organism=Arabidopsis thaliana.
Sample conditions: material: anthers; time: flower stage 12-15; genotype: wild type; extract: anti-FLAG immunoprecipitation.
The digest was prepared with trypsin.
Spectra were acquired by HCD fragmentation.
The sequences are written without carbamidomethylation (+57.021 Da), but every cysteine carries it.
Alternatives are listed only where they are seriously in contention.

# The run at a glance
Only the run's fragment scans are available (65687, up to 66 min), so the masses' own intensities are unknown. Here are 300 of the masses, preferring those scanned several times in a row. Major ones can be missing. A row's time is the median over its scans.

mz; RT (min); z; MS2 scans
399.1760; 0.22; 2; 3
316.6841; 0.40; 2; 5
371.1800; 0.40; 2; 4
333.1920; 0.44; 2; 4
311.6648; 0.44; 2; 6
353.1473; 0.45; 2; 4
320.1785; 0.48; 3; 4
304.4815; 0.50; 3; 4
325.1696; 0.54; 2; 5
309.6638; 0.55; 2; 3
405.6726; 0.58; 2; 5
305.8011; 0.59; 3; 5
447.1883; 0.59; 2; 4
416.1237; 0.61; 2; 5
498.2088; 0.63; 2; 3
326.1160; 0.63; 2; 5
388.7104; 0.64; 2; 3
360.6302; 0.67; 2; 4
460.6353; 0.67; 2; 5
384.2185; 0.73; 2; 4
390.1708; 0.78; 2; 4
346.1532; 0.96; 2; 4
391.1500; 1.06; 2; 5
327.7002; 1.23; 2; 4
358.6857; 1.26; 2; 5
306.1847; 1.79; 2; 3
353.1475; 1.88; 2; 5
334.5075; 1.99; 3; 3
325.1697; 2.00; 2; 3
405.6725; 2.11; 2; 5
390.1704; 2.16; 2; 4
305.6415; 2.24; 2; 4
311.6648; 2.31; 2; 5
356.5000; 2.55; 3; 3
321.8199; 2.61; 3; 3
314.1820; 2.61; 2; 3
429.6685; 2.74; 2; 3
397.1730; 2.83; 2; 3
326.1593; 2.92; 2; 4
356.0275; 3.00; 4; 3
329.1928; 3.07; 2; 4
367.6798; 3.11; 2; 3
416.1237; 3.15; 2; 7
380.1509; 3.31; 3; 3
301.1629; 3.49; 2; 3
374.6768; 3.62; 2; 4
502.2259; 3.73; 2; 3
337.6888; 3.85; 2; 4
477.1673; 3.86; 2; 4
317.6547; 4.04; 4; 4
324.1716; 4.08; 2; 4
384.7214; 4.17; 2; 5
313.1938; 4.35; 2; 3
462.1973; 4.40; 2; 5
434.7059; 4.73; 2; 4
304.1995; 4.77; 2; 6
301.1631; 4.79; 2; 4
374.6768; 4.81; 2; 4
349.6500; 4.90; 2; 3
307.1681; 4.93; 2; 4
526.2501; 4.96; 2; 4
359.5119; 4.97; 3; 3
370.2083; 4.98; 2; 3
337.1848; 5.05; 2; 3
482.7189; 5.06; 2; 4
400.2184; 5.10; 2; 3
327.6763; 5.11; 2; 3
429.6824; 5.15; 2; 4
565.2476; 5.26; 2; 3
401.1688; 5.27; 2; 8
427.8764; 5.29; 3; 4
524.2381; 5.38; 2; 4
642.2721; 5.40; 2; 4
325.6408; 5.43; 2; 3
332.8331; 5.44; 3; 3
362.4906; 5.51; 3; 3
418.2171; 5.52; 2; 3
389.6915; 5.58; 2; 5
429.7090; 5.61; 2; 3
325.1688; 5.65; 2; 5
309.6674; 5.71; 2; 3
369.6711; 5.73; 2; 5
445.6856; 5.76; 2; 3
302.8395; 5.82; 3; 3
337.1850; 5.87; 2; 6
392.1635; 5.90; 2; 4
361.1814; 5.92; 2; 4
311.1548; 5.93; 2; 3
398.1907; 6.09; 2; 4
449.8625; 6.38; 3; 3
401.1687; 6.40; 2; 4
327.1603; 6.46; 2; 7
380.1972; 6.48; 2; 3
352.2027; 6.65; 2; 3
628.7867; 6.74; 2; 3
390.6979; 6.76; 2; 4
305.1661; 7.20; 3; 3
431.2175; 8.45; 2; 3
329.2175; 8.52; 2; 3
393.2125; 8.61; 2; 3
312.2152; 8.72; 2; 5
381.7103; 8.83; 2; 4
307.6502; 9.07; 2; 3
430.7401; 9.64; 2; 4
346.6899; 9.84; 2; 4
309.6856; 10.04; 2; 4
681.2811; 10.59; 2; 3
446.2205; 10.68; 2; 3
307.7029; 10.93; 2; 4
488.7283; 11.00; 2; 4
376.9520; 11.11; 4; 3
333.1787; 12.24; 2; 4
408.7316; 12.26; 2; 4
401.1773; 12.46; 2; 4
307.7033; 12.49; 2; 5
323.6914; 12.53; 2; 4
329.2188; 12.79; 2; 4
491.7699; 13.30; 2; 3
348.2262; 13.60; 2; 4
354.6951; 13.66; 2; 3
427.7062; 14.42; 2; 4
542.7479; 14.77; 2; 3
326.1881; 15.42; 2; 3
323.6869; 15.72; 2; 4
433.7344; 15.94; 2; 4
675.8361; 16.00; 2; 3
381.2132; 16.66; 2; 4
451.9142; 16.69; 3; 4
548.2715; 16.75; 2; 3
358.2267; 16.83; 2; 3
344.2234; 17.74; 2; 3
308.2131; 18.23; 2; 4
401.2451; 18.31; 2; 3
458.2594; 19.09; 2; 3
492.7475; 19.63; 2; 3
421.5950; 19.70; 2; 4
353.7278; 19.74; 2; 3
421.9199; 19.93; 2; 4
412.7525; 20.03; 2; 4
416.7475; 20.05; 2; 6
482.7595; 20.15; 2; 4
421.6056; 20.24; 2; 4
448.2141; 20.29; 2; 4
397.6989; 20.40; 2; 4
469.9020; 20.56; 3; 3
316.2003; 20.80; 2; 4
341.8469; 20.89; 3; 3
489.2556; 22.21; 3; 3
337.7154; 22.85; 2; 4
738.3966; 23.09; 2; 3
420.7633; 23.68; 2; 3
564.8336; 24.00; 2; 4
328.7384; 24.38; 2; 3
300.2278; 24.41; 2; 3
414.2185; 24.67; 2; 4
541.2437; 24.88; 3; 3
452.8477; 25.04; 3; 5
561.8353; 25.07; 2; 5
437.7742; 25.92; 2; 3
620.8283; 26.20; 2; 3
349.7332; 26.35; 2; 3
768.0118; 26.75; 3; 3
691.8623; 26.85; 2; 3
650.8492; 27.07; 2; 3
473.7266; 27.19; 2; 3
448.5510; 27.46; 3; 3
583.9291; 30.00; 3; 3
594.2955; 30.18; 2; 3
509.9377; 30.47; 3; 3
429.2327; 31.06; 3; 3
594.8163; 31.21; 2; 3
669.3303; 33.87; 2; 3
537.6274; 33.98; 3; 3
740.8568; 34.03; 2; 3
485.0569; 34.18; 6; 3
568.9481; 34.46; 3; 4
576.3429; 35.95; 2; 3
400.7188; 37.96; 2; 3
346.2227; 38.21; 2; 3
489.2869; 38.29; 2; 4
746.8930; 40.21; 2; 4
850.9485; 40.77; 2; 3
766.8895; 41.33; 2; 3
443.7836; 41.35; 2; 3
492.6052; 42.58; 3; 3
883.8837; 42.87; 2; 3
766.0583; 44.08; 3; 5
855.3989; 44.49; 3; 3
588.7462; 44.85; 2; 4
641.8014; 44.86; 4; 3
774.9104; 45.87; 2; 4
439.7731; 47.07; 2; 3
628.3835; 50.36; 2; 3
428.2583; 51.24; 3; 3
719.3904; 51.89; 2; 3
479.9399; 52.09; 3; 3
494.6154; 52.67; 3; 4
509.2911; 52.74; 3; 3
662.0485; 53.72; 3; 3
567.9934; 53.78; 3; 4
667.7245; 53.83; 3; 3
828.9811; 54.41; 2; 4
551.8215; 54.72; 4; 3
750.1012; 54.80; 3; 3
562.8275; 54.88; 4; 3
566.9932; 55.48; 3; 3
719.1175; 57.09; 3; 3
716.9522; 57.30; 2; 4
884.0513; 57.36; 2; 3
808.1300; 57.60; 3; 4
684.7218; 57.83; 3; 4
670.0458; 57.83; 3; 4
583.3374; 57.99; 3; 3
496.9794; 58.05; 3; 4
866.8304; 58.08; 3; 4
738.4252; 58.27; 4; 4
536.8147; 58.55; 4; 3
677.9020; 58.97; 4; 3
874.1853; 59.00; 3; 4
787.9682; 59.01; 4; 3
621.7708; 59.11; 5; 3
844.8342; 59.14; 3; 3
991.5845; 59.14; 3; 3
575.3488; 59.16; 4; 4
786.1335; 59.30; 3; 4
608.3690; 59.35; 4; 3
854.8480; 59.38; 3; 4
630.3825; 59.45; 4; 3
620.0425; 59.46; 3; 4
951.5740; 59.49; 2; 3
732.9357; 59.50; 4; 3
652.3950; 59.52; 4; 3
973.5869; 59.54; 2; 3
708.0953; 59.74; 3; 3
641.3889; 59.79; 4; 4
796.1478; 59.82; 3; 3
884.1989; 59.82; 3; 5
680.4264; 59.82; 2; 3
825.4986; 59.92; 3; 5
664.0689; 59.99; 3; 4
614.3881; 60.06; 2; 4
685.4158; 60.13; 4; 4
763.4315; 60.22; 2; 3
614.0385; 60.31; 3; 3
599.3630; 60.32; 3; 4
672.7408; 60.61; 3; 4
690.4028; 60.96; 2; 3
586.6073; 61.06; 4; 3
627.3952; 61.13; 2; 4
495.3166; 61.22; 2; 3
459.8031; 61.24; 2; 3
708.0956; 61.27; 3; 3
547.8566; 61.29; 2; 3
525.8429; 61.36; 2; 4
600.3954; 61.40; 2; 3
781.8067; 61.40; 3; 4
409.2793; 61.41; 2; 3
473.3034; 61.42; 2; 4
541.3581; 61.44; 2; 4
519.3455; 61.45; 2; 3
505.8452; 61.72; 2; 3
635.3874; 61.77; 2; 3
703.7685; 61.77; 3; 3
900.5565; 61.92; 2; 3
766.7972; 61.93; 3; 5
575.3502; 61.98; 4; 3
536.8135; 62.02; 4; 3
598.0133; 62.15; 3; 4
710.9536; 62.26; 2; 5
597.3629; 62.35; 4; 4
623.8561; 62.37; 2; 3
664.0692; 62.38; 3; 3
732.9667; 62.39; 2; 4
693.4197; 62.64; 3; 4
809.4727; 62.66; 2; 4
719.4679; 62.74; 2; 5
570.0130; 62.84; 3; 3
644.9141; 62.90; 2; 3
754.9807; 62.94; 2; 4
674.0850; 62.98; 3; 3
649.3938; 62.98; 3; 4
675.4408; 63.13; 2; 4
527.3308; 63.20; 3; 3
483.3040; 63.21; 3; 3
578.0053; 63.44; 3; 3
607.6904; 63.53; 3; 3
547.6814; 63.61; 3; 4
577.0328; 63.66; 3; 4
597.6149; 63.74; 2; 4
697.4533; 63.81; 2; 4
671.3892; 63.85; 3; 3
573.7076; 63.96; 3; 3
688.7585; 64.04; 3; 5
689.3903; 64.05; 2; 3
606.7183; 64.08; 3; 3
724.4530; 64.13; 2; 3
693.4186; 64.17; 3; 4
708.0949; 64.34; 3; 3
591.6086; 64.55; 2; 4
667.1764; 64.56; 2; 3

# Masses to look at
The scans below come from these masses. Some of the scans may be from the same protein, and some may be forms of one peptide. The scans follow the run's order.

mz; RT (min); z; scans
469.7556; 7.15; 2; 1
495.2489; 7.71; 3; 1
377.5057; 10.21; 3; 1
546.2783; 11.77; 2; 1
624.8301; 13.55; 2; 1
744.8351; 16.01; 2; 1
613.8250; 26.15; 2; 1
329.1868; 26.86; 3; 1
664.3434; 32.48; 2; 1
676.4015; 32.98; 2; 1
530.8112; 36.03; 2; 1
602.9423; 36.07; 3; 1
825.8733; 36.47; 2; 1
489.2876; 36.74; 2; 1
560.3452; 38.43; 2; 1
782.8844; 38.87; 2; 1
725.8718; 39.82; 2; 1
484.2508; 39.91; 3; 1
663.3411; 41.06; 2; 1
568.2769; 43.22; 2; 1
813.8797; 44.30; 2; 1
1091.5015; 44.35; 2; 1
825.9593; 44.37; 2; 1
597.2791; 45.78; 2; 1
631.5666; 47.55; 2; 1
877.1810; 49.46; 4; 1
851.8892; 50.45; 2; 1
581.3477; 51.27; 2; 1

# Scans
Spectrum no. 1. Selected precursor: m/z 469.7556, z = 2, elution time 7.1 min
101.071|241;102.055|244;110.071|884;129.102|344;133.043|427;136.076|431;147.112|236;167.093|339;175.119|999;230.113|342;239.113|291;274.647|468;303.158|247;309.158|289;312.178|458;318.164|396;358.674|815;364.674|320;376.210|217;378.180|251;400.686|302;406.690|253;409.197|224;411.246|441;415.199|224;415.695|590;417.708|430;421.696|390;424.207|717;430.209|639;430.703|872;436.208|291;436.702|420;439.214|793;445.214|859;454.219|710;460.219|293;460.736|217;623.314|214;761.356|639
Annotation: 147.112 y1; 129.102 y1-H2O; 101.071 a1; 102.055 imm(E); 110.071 imm(H)
Leading candidate: QAEVIGGHK [about even, 55%]
From: Thioredoxin-like 3-2, chloroplastic (WCRKC2, Q8VZT6), if the peptide is right

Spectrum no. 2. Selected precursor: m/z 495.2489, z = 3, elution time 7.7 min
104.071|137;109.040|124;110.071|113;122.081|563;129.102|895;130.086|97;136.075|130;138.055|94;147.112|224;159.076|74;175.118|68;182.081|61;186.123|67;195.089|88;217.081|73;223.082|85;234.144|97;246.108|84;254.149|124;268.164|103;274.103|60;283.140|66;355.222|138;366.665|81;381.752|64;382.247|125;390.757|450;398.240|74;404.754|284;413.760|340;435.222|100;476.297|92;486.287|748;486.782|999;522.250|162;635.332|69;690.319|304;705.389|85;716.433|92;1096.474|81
Annotation: 147.112 y1; 435.222 y4; 522.250 y5; 635.332 y6; 129.102 y1-H2O; 130.086 y1-NH3; 366.665 b7-H2O++; 110.071 imm(H)
Leading candidate: AM[Oxidation]GHHVTVISSSNK [highly likely, 90%]
From: Cinnamyl alcohol dehydrogenase 5 (CAD5, O49482)

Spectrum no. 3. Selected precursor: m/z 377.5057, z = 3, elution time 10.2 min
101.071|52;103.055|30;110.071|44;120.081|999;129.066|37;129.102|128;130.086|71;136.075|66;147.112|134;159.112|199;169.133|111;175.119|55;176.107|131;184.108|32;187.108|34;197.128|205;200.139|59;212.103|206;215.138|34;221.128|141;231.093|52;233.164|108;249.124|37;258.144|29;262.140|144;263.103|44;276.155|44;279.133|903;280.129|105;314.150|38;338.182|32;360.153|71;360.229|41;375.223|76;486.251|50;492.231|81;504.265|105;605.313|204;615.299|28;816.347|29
Annotation: 147.112 y1; 816.347 y6; 187.108 b2; 129.102 y1-H2O; 130.086 y1-NH3; 159.112 a2; 110.071 imm(H)
Leading candidate: SVGAGECWHK [highly likely, 90%]
From: Serine/threonine-protein phosphatase (AT9943_LOCUS11533, A0A7G2EP35)

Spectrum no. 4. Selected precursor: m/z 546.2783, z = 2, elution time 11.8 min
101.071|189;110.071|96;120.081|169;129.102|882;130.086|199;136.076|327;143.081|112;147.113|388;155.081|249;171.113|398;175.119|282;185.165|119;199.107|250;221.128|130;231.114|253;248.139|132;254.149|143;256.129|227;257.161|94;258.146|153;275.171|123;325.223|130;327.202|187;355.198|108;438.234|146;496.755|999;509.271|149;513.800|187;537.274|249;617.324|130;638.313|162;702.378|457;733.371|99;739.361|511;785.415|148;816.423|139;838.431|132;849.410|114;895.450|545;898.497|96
Annotation: 147.113 y1; 617.324 y5; 816.423 y7; 129.102 y1-H2O; 130.086 y1-NH3; 101.071 a1; 248.139 a2; 537.274 precursor-H2O++; 120.081 imm(F)
Leading candidate: QFAQENNLK [highly likely, 90%]
From: Monofunctional riboflavin biosynthesis protein RIBA 2, chloroplastic (RIBA2, Q6NLQ7)

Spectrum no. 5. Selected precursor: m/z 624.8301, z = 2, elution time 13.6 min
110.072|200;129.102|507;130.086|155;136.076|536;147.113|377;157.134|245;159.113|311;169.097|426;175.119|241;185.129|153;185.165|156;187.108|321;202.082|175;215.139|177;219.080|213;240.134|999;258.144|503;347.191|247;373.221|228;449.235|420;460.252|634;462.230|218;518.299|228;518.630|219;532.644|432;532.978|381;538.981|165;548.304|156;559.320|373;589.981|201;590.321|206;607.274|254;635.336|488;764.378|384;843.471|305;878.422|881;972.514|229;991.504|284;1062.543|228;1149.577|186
Annotation: 147.113 y1; 449.235 y5; 548.304 y6; 635.336 y7; 764.378 y8; 878.422 y9; 991.504 y10; 1062.543 y11; 1149.577 y12; 187.108 b2; 258.144 b3; 129.102 y1-H2O; 130.086 y1-NH3; 169.097 b2-H2O; 240.134 b3-H2O; 159.113 a2; 157.134 int(AL-CO); 185.129 int(AL)
Leading candidate: VSALNESVSGSAK [highly likely, 90%]
From: PITH domain-containing protein (At2g25950, A0A178VUE6)

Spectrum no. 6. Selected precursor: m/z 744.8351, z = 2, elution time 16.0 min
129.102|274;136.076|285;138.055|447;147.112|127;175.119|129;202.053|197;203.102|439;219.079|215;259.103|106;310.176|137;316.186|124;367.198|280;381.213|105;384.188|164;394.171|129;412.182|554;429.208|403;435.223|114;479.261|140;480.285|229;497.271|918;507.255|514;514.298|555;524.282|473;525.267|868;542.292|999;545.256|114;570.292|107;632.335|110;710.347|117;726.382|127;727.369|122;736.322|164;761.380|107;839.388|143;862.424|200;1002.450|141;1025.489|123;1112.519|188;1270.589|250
Annotation: 175.119 y1; 632.335 y5; 761.380 y6; 862.424 y7; 1025.489 y8; 1112.519 y9; 1270.589 y11; 219.079 b2; 736.322 precursor-NH3++; 136.076 imm(Y)
Leading candidate: AM[Oxidation]GTSYTETELNR [almost certain, 99%]
From: Probable calcium-binding protein CML27 (CML27, Q9LE22)

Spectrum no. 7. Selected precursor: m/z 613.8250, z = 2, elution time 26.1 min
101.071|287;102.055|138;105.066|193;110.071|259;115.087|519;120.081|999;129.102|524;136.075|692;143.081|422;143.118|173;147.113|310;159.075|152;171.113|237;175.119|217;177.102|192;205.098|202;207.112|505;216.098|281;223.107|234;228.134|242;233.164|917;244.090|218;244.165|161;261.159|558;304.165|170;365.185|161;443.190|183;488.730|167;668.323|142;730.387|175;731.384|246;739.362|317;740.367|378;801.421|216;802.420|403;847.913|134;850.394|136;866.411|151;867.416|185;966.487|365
Annotation: 147.113 y1; 668.323 y6; 739.362 y7; 867.416 y8; 966.487 y9; 261.159 b2; 129.102 y1-H2O; 850.394 y8-NH3; 233.164 a2; 101.071 imm(Q); 102.055 imm(E); 120.081 imm(F); 136.075 imm(Y)
Leading candidate: FIVQAATYGEK [almost certain, 99%]
From: DNA-directed RNA polymerase I subunit 1 (NRPA1, Q9SVY0)

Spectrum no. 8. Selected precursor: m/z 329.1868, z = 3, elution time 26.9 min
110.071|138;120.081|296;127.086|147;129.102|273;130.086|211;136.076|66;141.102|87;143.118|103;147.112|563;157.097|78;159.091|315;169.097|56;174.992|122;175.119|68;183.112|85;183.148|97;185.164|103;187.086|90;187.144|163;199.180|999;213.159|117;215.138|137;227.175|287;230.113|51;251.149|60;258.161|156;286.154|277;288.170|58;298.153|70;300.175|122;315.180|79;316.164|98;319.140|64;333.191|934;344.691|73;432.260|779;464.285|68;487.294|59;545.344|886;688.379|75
Annotation: 147.112 y1; 464.285 y4; 688.379 y6; 344.691 y6++; 300.175 y8+++; 129.102 y1-H2O; 130.086 y1-NH3; 157.097 a2; 110.071 imm(H); 120.081 imm(F)
Leading candidate: SPLSHFGLK [about even, 55%]
From: Cinnamyl alcohol dehydrogenase 5 (CAD5, O49482), if the peptide is right

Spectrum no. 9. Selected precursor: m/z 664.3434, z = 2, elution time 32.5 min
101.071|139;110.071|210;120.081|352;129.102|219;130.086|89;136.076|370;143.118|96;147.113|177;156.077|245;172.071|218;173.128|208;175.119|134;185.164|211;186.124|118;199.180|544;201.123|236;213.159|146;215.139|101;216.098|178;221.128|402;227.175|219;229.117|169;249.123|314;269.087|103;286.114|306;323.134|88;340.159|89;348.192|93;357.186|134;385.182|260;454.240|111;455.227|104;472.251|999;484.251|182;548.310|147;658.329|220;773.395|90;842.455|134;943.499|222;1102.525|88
Annotation: 147.113 y1; 472.251 y5; 658.329 y6; 842.455 y8; 943.499 y9; 172.071 b2; 286.114 b3; 385.182 b4; 129.102 y1-H2O; 130.086 y1-NH3; 186.124 y2-H2O; 357.186 y4-H2O; 455.227 y5-NH3; 269.087 b3-NH3
Leading candidate: GNNVTALWPGNGK [almost certain, 99%]
From: Serine/threonine-protein phosphatase (AT9943_LOCUS11533, A0A7G2EP35)

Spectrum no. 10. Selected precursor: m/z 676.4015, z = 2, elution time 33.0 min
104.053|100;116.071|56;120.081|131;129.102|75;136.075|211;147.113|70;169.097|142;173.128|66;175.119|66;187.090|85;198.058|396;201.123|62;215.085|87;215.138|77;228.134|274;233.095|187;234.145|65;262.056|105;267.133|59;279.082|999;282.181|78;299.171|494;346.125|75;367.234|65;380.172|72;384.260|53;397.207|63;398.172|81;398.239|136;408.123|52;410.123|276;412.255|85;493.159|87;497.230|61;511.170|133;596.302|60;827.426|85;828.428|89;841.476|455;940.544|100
Annotation: 147.113 y1; 841.476 y8; 940.544 y9; 228.134 b2; 299.171 b3; 412.255 b4; 129.102 y1-H2O; 384.260 a4; 398.239 int(NALV); 596.302 int(PENGVV)
Leading candidate: INALVPENGVVVK [highly likely, 90%]
From: Serine/threonine-protein phosphatase (AT9943_LOCUS11533, A0A7G2EP35)

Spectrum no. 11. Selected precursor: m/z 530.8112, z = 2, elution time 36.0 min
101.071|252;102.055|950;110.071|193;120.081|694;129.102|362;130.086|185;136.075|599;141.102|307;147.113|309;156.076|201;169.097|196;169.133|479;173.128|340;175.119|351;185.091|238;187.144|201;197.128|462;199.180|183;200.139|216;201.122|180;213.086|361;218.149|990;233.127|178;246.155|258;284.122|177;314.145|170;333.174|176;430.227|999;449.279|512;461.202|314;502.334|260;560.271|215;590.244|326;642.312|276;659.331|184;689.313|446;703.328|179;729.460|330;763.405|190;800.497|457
Annotation: 175.119 y1; 502.334 y4; 729.460 y6; 800.497 y7; 449.279 y8++; 314.145 b3-H2O; 233.127 a2; 136.075 imm(Y)
Leading candidate: YPANITLLR [almost certain, 99%]
From: Serine/threonine-protein phosphatase (AT9943_LOCUS11533, A0A7G2EP35)
Likely co-fragmented peptide: VPSFEELEQTPDAK/3 at m/z 530.59, with 147.113 y1; 197.128 b2; 218.149 y2; 333.174 y3; 430.227 y4; 560.271 b5; 659.331 y6; 689.313 b6

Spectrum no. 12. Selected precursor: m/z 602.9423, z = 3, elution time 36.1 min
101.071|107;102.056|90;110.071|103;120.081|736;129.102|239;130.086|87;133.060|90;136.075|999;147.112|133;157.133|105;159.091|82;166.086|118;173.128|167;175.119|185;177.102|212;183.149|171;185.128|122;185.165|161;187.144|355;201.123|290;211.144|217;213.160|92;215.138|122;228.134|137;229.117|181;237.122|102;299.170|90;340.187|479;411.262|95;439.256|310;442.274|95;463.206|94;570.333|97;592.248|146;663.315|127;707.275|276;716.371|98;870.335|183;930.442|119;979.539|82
Annotation: 175.119 y1; 463.206 y3; 592.248 y4; 707.275 y5; 870.335 y6; 101.071 a1; 102.056 imm(E); 120.081 imm(F); 136.075 imm(Y)
Leading candidate: QLTQVYGFYDECQR [highly likely, 90%]
From: Serine/threonine-protein phosphatase (AT9943_LOCUS11533, A0A7G2EP35) (or a close relative)

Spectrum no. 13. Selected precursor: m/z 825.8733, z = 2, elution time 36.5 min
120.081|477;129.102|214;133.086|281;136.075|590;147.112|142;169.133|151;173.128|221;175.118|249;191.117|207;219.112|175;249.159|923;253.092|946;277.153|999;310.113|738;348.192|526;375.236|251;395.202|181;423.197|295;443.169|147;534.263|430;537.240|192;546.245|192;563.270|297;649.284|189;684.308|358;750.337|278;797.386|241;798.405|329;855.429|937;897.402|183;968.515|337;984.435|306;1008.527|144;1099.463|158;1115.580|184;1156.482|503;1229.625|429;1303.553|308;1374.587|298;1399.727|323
Annotation: 175.118 y1; 534.263 y5; 649.284 y6; 750.337 y7; 897.402 y8; 984.435 y9; 1099.463 y10; 1156.482 y11; 1303.553 y12; 1374.587 y13; 277.153 b2; 348.192 b3; 249.159 a2; 191.117 int(AF-CO); 219.112 int(AF); 120.081 imm(F); 136.075 imm(Y)
Leading candidate: IYAFGDSFTDTGNSR [almost certain, 99%]
From: GDSL esterase/lipase At3g48460 (At3g48460, Q9STM6)
Likely co-fragmented peptide: DHGINFIGPNPDSIR/2 at m/z 826.41, with 253.092 b2; 310.113 b3; 375.236 y3; 423.197 b4; 537.240 b5; 684.308 b6; 797.386 b7; 798.405 y7; 855.429 y8; 968.515 y9; 1115.580 y10; 1229.625 y11; 1399.727 y13

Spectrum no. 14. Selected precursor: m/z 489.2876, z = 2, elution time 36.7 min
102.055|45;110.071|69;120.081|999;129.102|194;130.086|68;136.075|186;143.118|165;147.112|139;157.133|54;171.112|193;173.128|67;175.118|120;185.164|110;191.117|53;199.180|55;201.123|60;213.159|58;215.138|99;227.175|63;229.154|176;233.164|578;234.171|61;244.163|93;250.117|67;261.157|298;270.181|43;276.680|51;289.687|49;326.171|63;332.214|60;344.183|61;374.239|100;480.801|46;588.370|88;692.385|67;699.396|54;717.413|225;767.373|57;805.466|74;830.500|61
Annotation: 147.112 y1; 374.239 y3; 244.163 y4++; 588.370 y5; 830.500 y7; 261.157 b2; 717.413 b6; 129.102 y1-H2O; 130.086 y1-NH3; 699.396 b6-H2O; 233.164 a2; 199.180 int(LL-CO); 215.138 int(TL); 227.175 int(LL); 326.171 int(LET-H2O); 344.183 int(LET); 102.055 imm(E); 120.081 imm(F)
Leading candidate: FLETLLNK [almost certain, 99%]
From: GDSL esterase/lipase At3g48460 (At3g48460, Q9STM6)

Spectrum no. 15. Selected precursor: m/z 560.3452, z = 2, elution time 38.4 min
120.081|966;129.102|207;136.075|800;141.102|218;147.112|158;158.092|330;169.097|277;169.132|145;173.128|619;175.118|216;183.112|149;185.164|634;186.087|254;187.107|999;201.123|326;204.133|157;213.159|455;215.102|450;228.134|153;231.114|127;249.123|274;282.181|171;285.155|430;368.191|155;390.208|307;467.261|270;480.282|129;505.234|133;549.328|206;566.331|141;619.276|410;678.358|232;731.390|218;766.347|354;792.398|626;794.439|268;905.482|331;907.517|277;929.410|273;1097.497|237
Annotation: 147.112 y1; 204.133 y2; 480.282 y4; 794.439 y7; 907.517 y8; 213.159 b2; 129.102 y1-H2O; 187.107 y2-NH3; 185.164 a2; 136.075 imm(Y)
Leading candidate: VLLSQVYLGK [almost certain, 99%]
From: Serine/threonine-protein phosphatase (AT9943_LOCUS11533, A0A7G2EP35)

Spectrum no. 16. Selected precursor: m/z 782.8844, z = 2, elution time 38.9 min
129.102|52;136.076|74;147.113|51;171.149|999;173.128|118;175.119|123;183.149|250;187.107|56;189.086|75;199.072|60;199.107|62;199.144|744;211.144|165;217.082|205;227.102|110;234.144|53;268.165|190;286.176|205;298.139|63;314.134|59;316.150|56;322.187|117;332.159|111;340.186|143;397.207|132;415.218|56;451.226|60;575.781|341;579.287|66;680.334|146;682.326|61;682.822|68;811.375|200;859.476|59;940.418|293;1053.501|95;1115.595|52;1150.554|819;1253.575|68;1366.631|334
Annotation: 175.119 y1; 322.187 y2; 451.226 y3; 579.287 y4; 680.334 y5; 811.375 y6; 940.418 y7; 1053.501 y8; 1150.554 y9; 575.781 y9++; 1366.631 y11; 199.144 b2; 286.176 b3; 415.218 b4; 268.165 b3-H2O; 397.207 b4-H2O; 171.149 a2; 183.149 int(PI-CO); 187.107 int(VS); 189.086 int(SE-CO); 199.072 int(SE-H2O); 199.107 int(EP-CO); 211.144 int(PI); 217.082 int(SE); 227.102 int(EP); 298.139 int(VSE-H2O); 314.134 int(SEP); 316.150 int(VSE); 340.186 int(EPI)
Leading candidate: VVSEPIEMTQEFR [almost certain, 99%]
From: NADH dehydrogenase [ubiquinone] iron-sulfur protein 3 (NAD9, Q95748)

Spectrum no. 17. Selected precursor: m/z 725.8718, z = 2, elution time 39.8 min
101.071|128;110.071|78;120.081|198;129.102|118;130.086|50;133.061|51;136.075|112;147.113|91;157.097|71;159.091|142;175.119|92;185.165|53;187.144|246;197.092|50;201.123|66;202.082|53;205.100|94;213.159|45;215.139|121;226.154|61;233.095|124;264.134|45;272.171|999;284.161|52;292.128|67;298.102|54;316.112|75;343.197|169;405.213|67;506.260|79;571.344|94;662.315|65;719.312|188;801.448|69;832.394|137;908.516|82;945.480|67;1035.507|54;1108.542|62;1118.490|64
Annotation: 175.119 y1; 272.171 y2; 719.312 y7; 832.394 y8; 945.480 y9; 1108.542 y10; 215.139 b2; 343.197 b3; 506.260 b4; 187.144 a2; 202.082 int(GSG); 264.134 int(QY-CO); 292.128 int(QY); 405.213 int(IQY); 101.071 imm(Q); 136.075 imm(Y)
Leading candidate: TIQYLIGSGMDPR [almost certain, 99%]
From: Stearoyl-[acyl-carrier-protein] 9-desaturase 7, chloroplastic (FAB2, O22832)

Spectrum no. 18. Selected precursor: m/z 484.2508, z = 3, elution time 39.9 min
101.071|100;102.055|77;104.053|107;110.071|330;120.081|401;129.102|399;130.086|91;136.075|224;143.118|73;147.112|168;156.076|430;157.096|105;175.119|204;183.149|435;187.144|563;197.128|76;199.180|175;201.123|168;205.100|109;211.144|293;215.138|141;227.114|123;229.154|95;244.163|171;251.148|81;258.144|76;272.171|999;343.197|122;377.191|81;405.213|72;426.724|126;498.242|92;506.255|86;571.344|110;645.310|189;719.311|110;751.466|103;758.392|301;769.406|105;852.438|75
The same neutral mass as scan 17, at another charge and at about the same time. Recurring here: that scan's b2, b3, b4, y1, y2 and y7.
Annotation: 175.119 y1; 272.171 y2; 719.311 y7; 215.138 b2; 343.197 b3; 506.255 b4; 197.128 b2-H2O; 187.144 a2; 258.144 int(IGS); 405.213 int(IQY); 101.071 imm(Q); 104.053 imm(M); 136.075 imm(Y)
Leading candidate: TIQYLIGSGMDPR [almost certain, 99%]
From: Stearoyl-[acyl-carrier-protein] 9-desaturase 7, chloroplastic (FAB2, O22832)

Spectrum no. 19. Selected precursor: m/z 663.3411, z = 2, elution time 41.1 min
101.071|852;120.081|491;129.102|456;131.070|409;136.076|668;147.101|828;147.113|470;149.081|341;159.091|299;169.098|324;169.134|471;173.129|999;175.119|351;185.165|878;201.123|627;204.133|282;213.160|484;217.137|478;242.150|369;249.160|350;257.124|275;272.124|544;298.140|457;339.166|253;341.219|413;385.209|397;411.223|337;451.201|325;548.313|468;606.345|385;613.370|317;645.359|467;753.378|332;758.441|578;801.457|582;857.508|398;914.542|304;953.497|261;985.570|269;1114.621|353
Annotation: 147.113 y1; 204.133 y2; 753.378 y7; 953.497 y9; 129.102 y1-H2O; 217.137 a2; 101.071 imm(Q); 120.081 imm(F)
Leading candidate: LMQTVSSLFDGK [about even, 45%]; alternatively LMQTVSSIFDGK [about even, 45%]
From: Tropinone reductase homolog At2g29300 (At2g29300, Q42182) (or a close relative)
Likely co-fragmented peptide: VLQQVIEQLQK/2 at m/z 663.39, with 213.160 b2; 341.219 b3; 645.359 y5; 758.441 y6; 857.508 y7; 985.570 y8

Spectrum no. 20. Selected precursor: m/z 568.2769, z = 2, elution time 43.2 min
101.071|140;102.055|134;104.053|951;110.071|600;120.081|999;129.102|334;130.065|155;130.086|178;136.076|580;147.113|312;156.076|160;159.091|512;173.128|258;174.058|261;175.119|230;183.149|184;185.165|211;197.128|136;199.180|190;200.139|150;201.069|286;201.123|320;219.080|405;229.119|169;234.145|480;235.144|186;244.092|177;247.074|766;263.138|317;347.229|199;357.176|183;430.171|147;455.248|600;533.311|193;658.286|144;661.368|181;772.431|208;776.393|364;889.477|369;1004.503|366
Annotation: 147.113 y1; 234.145 y2; 347.229 y3; 533.311 y4; 661.368 y5; 776.393 y6; 889.477 y7; 1004.503 y8; 247.074 b2; 129.102 y1-H2O; 130.086 y1-NH3; 219.080 a2; 173.128 int(IS-CO); 201.123 int(IS); 229.119 int(DL); 244.092 int(DQ); 357.176 int(LDQ); 430.171 int(DQW); 101.071 imm(Q); 104.053 imm(M); 159.091 imm(W)
Leading candidate: MDLDQWISK [almost certain, 99%]
From: Serine/threonine-protein phosphatase (AT9943_LOCUS11533, A0A7G2EP35) (or a close relative)

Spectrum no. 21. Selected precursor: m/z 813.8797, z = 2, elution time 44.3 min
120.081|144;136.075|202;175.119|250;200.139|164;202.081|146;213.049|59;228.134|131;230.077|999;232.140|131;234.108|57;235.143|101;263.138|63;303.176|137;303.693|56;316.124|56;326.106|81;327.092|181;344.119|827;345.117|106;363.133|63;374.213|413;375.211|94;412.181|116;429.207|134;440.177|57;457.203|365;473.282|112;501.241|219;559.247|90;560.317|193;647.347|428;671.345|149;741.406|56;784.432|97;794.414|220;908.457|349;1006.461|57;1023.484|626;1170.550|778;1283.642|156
Annotation: 175.119 y1; 303.176 y2; 374.213 y3; 473.282 y4; 560.317 y5; 647.347 y6; 794.414 y7; 908.457 y8; 1023.484 y9; 1170.550 y10; 1283.642 y11; 230.077 b2; 344.119 b3; 457.203 b4; 1006.461 y9-NH3; 213.049 b2-NH3; 326.106 b3-H2O; 327.092 b3-NH3; 440.177 b4-NH3; 202.081 a2; 316.124 a3; 429.207 a4; 200.139 int(NL-CO); 228.134 int(NL); 120.081 imm(F)
Leading candidate: NDNLFDNFSSVAQR [almost certain, 99%]
From: Stearoyl-[acyl-carrier-protein] 9-desaturase 7, chloroplastic (FAB2, O22832)

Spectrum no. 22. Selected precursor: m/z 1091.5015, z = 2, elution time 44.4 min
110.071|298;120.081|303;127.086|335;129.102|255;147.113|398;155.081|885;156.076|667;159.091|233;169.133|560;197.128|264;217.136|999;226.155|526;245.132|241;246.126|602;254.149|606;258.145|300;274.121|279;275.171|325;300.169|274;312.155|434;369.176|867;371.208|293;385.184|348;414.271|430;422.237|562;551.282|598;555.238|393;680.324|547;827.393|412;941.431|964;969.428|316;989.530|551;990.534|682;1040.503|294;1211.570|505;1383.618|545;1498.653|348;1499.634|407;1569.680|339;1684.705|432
Annotation: 147.113 y1; 275.171 y2; 422.237 y3; 551.282 y4; 680.324 y5; 827.393 y6; 941.431 y7; 1040.503 y8; 1211.570 y10; 1383.618 y12; 1498.653 y13; 1569.680 y14; 1684.705 y15; 969.428 y18++; 245.132 b2; 129.102 y1-H2O; 258.145 y2-NH3; 217.136 a2; 127.086 int(GP-CO); 155.081 int(GP); 169.133 int(PV-CO); 197.128 int(PV); 254.149 int(GPV); 312.155 int(PVD); 369.176 int(GPVD); 385.184 int(GNVN); 555.238 int(PVDADG); 120.081 imm(F)
Leading candidate: MIGPVDADGDGNVNFEEFQK [highly likely, 90%]
From: Probable calcium-binding protein CML27 (CML27, Q9LE22)

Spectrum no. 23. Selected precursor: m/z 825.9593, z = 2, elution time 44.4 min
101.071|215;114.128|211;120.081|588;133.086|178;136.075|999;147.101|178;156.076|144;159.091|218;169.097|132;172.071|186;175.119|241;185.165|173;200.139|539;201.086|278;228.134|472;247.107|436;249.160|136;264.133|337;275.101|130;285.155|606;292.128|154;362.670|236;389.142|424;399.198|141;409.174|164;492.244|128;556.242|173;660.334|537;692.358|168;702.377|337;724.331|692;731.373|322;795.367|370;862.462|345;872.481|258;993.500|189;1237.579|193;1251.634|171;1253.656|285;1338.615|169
Annotation: 175.119 y1; 1253.656 y11; 172.071 b2; 285.155 b3; 101.071 imm(Q)
Leading candidate: NGLISASELHQVLNR [highly likely, 90%]
From: Probable calcium-binding protein CML27 (CML27, Q9LE22)

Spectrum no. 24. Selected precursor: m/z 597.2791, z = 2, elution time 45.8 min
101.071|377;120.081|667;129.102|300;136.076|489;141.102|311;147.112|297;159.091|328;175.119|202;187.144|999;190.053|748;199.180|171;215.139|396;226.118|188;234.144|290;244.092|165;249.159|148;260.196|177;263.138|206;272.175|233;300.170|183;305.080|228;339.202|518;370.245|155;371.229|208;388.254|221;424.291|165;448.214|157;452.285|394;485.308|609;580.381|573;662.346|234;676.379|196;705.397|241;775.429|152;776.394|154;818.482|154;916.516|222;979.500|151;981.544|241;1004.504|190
Relative to scan 20, the neutral mass is about 58.00 Da heavier. The peaks in common include that scan's y1, y2, y6 and y8. Moved by the same mass: that scan's b2 to 305.080.
Annotation: 147.112 y1; 234.144 y2; 776.394 y6; 1004.504 y8; 190.053 b1; 305.080 b2; 129.102 y1-H2O; 101.071 imm(Q); 159.091 imm(W)
Leading candidate: [Acetyl]-M[Oxidation]DLDQWISK [almost certain, 99%]
From: Serine/threonine-protein phosphatase (AT9943_LOCUS11533, A0A7G2EP35) (or a close relative)

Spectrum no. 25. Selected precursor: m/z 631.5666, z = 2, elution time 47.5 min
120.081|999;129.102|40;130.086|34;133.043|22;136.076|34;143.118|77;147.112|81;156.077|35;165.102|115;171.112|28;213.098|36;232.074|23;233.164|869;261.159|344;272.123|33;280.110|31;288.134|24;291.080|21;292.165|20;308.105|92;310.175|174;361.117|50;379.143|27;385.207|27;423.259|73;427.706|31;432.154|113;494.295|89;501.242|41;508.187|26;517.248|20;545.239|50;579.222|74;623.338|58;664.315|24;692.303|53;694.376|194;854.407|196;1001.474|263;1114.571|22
Annotation: no ion series assigned
Leading candidate: unidentified
Some peaks fit a peptide that may have been co-isolated: FLFCAEAIYK/2 at m/z 631.32, with 147.112 y1; 261.159 b2; 310.175 y2; 423.259 y3; 494.295 y4; 623.338 y5; 694.376 y6; 854.407 y7; 1001.474 y8

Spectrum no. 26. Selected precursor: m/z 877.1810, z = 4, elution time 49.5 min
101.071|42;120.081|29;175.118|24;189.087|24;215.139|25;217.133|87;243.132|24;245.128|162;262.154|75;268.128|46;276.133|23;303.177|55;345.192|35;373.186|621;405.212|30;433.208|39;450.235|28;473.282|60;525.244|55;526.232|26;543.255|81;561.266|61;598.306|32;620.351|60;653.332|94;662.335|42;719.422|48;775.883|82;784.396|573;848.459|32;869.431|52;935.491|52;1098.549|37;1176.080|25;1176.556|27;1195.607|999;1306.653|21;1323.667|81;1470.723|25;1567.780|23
Annotation: no ion series assigned
Leading candidate: unknown

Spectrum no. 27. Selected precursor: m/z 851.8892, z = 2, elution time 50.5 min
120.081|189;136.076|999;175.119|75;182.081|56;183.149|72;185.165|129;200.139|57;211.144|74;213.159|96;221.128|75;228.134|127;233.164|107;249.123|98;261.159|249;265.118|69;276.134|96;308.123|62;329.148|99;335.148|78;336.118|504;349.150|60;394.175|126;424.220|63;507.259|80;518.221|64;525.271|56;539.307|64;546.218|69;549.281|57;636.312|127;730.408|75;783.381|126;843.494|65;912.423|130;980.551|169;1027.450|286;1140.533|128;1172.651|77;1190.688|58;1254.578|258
Annotation: 175.119 y1; 335.148 y2; 549.281 y4; 636.312 y5; 783.381 y6; 912.423 y7; 1027.450 y8; 1140.533 y9; 1254.578 y10; 336.118 b3; 546.218 b5-NH3; 308.123 a3; 200.139 int(IN-CO); 228.134 int(IN); 120.081 imm(F); 136.076 imm(Y)
Leading candidate: DGYINLDEFSTLCR [almost certain, 99%]
From: Probable calcium-binding protein CML27 (CML27, Q9LE22)

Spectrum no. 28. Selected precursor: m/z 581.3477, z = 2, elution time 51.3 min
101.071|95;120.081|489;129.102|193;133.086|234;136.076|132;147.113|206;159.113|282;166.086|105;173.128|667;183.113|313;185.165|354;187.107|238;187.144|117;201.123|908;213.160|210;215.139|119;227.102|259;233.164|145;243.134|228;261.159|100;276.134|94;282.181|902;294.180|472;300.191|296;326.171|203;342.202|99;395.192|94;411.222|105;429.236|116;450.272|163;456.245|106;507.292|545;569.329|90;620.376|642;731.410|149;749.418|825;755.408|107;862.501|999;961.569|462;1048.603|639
Annotation: 147.113 y1; 294.180 y2; 450.272 y4; 507.292 y5; 620.376 y6; 749.418 y7; 862.501 y8; 961.569 y9; 1048.603 y10; 201.123 b2; 300.191 b3; 129.102 y1-H2O; 731.410 y7-H2O; 183.113 b2-H2O; 282.181 b3-H2O; 173.128 a2; 159.113 int(SV-CO); 185.165 int(VL-CO); 187.107 int(SV); 213.160 int(VL); 215.139 int(LE-CO); 243.134 int(LE); 342.202 int(VLE); 429.236 int(SVLE); 120.081 imm(F)
Leading candidate: ISVLELGGVFK [almost certain, 99%]
From: Probable calcium-binding protein CML27 (CML27, Q9LE22)

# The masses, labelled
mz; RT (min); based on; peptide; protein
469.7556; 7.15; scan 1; QAEVIGGHK (uncertain); WCRKC2, if the peptide is right
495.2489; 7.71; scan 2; AM[Oxidation]GHHVTVISSSNK; CAD5
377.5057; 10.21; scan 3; SVGAGECWHK; Serine/threonine-protein phosphatase (A0A7G2EP35)
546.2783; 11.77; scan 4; QFAQENNLK; RIBA2
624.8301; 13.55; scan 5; VSALNESVSGSAK; PITH domain-containing protein (A0A178VUE6)
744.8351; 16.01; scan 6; AM[Oxidation]GTSYTETELNR; CML27
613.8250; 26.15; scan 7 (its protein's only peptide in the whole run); FIVQAATYGEK; NRPA1 (rests on one peptide)
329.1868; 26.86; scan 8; SPLSHFGLK (uncertain); CAD5, if the peptide is right
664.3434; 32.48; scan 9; GNNVTALWPGNGK; Serine/threonine-protein phosphatase (A0A7G2EP35)
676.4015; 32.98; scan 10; INALVPENGVVVK; Serine/threonine-protein phosphatase (A0A7G2EP35)
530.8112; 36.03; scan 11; YPANITLLR; Serine/threonine-protein phosphatase (A0A7G2EP35)
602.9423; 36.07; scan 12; QLTQVYGFYDECQR; Serine/threonine-protein phosphatase (A0A7G2EP35) (or a close relative)
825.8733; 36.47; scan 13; IYAFGDSFTDTGNSR; At3g48460
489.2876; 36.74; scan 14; FLETLLNK; At3g48460
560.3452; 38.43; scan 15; VLLSQVYLGK; Serine/threonine-protein phosphatase (A0A7G2EP35)
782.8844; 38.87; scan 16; VVSEPIEMTQEFR; NAD9
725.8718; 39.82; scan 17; TIQYLIGSGMDPR; FAB2
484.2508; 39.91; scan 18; TIQYLIGSGMDPR; FAB2
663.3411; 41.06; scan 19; LMQTVSSLFDGK (I or L uncertain); At2g29300 (or a close relative)
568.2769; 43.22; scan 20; MDLDQWISK; Serine/threonine-protein phosphatase (A0A7G2EP35) (or a close relative)
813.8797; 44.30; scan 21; NDNLFDNFSSVAQR; FAB2
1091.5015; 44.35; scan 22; MIGPVDADGDGNVNFEEFQK; CML27
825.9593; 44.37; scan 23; NGLISASELHQVLNR; CML27
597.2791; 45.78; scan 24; [Acetyl]-M[Oxidation]DLDQWISK; Serine/threonine-protein phosphatase (A0A7G2EP35) (or a close relative)
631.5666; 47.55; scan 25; unknown; -
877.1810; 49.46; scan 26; unknown; -
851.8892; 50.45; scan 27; DGYINLDEFSTLCR; CML27
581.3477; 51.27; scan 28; ISVLELGGVFK; CML27

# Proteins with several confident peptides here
- Scans 3, 9, 10, 11, 12, 15, 20 and 24: 7 peptides of Serine/threonine-protein phosphatase (AT9943_LOCUS11533, A0A7G2EP35). These scans cover residues 1-9, 82-90, 97-110, 440-449, 569-581, 630-642 and 752-761 of its 1150 residues. 2 of the peptides could also come from a close relative.
- Scans 6, 22, 23, 27 and 28: 5 peptides of Probable calcium-binding protein CML27 (CML27, Q9LE22). These scans cover residues 39-62, 72-85, 105-119 and 132-151 of its 170 residues.
- Scans 13 and 14: 2 peptides of GDSL esterase/lipase At3g48460 (At3g48460, Q9STM6). These scans cover residues 39-53 and 212-219 of its 381 residues.
- Scans 17, 18 and 21: 2 peptides of Stearoyl-[acyl-carrier-protein] 9-desaturase 7, chloroplastic (FAB2, O22832). These scans cover residues 206-218 and 313-326 of its 401 residues.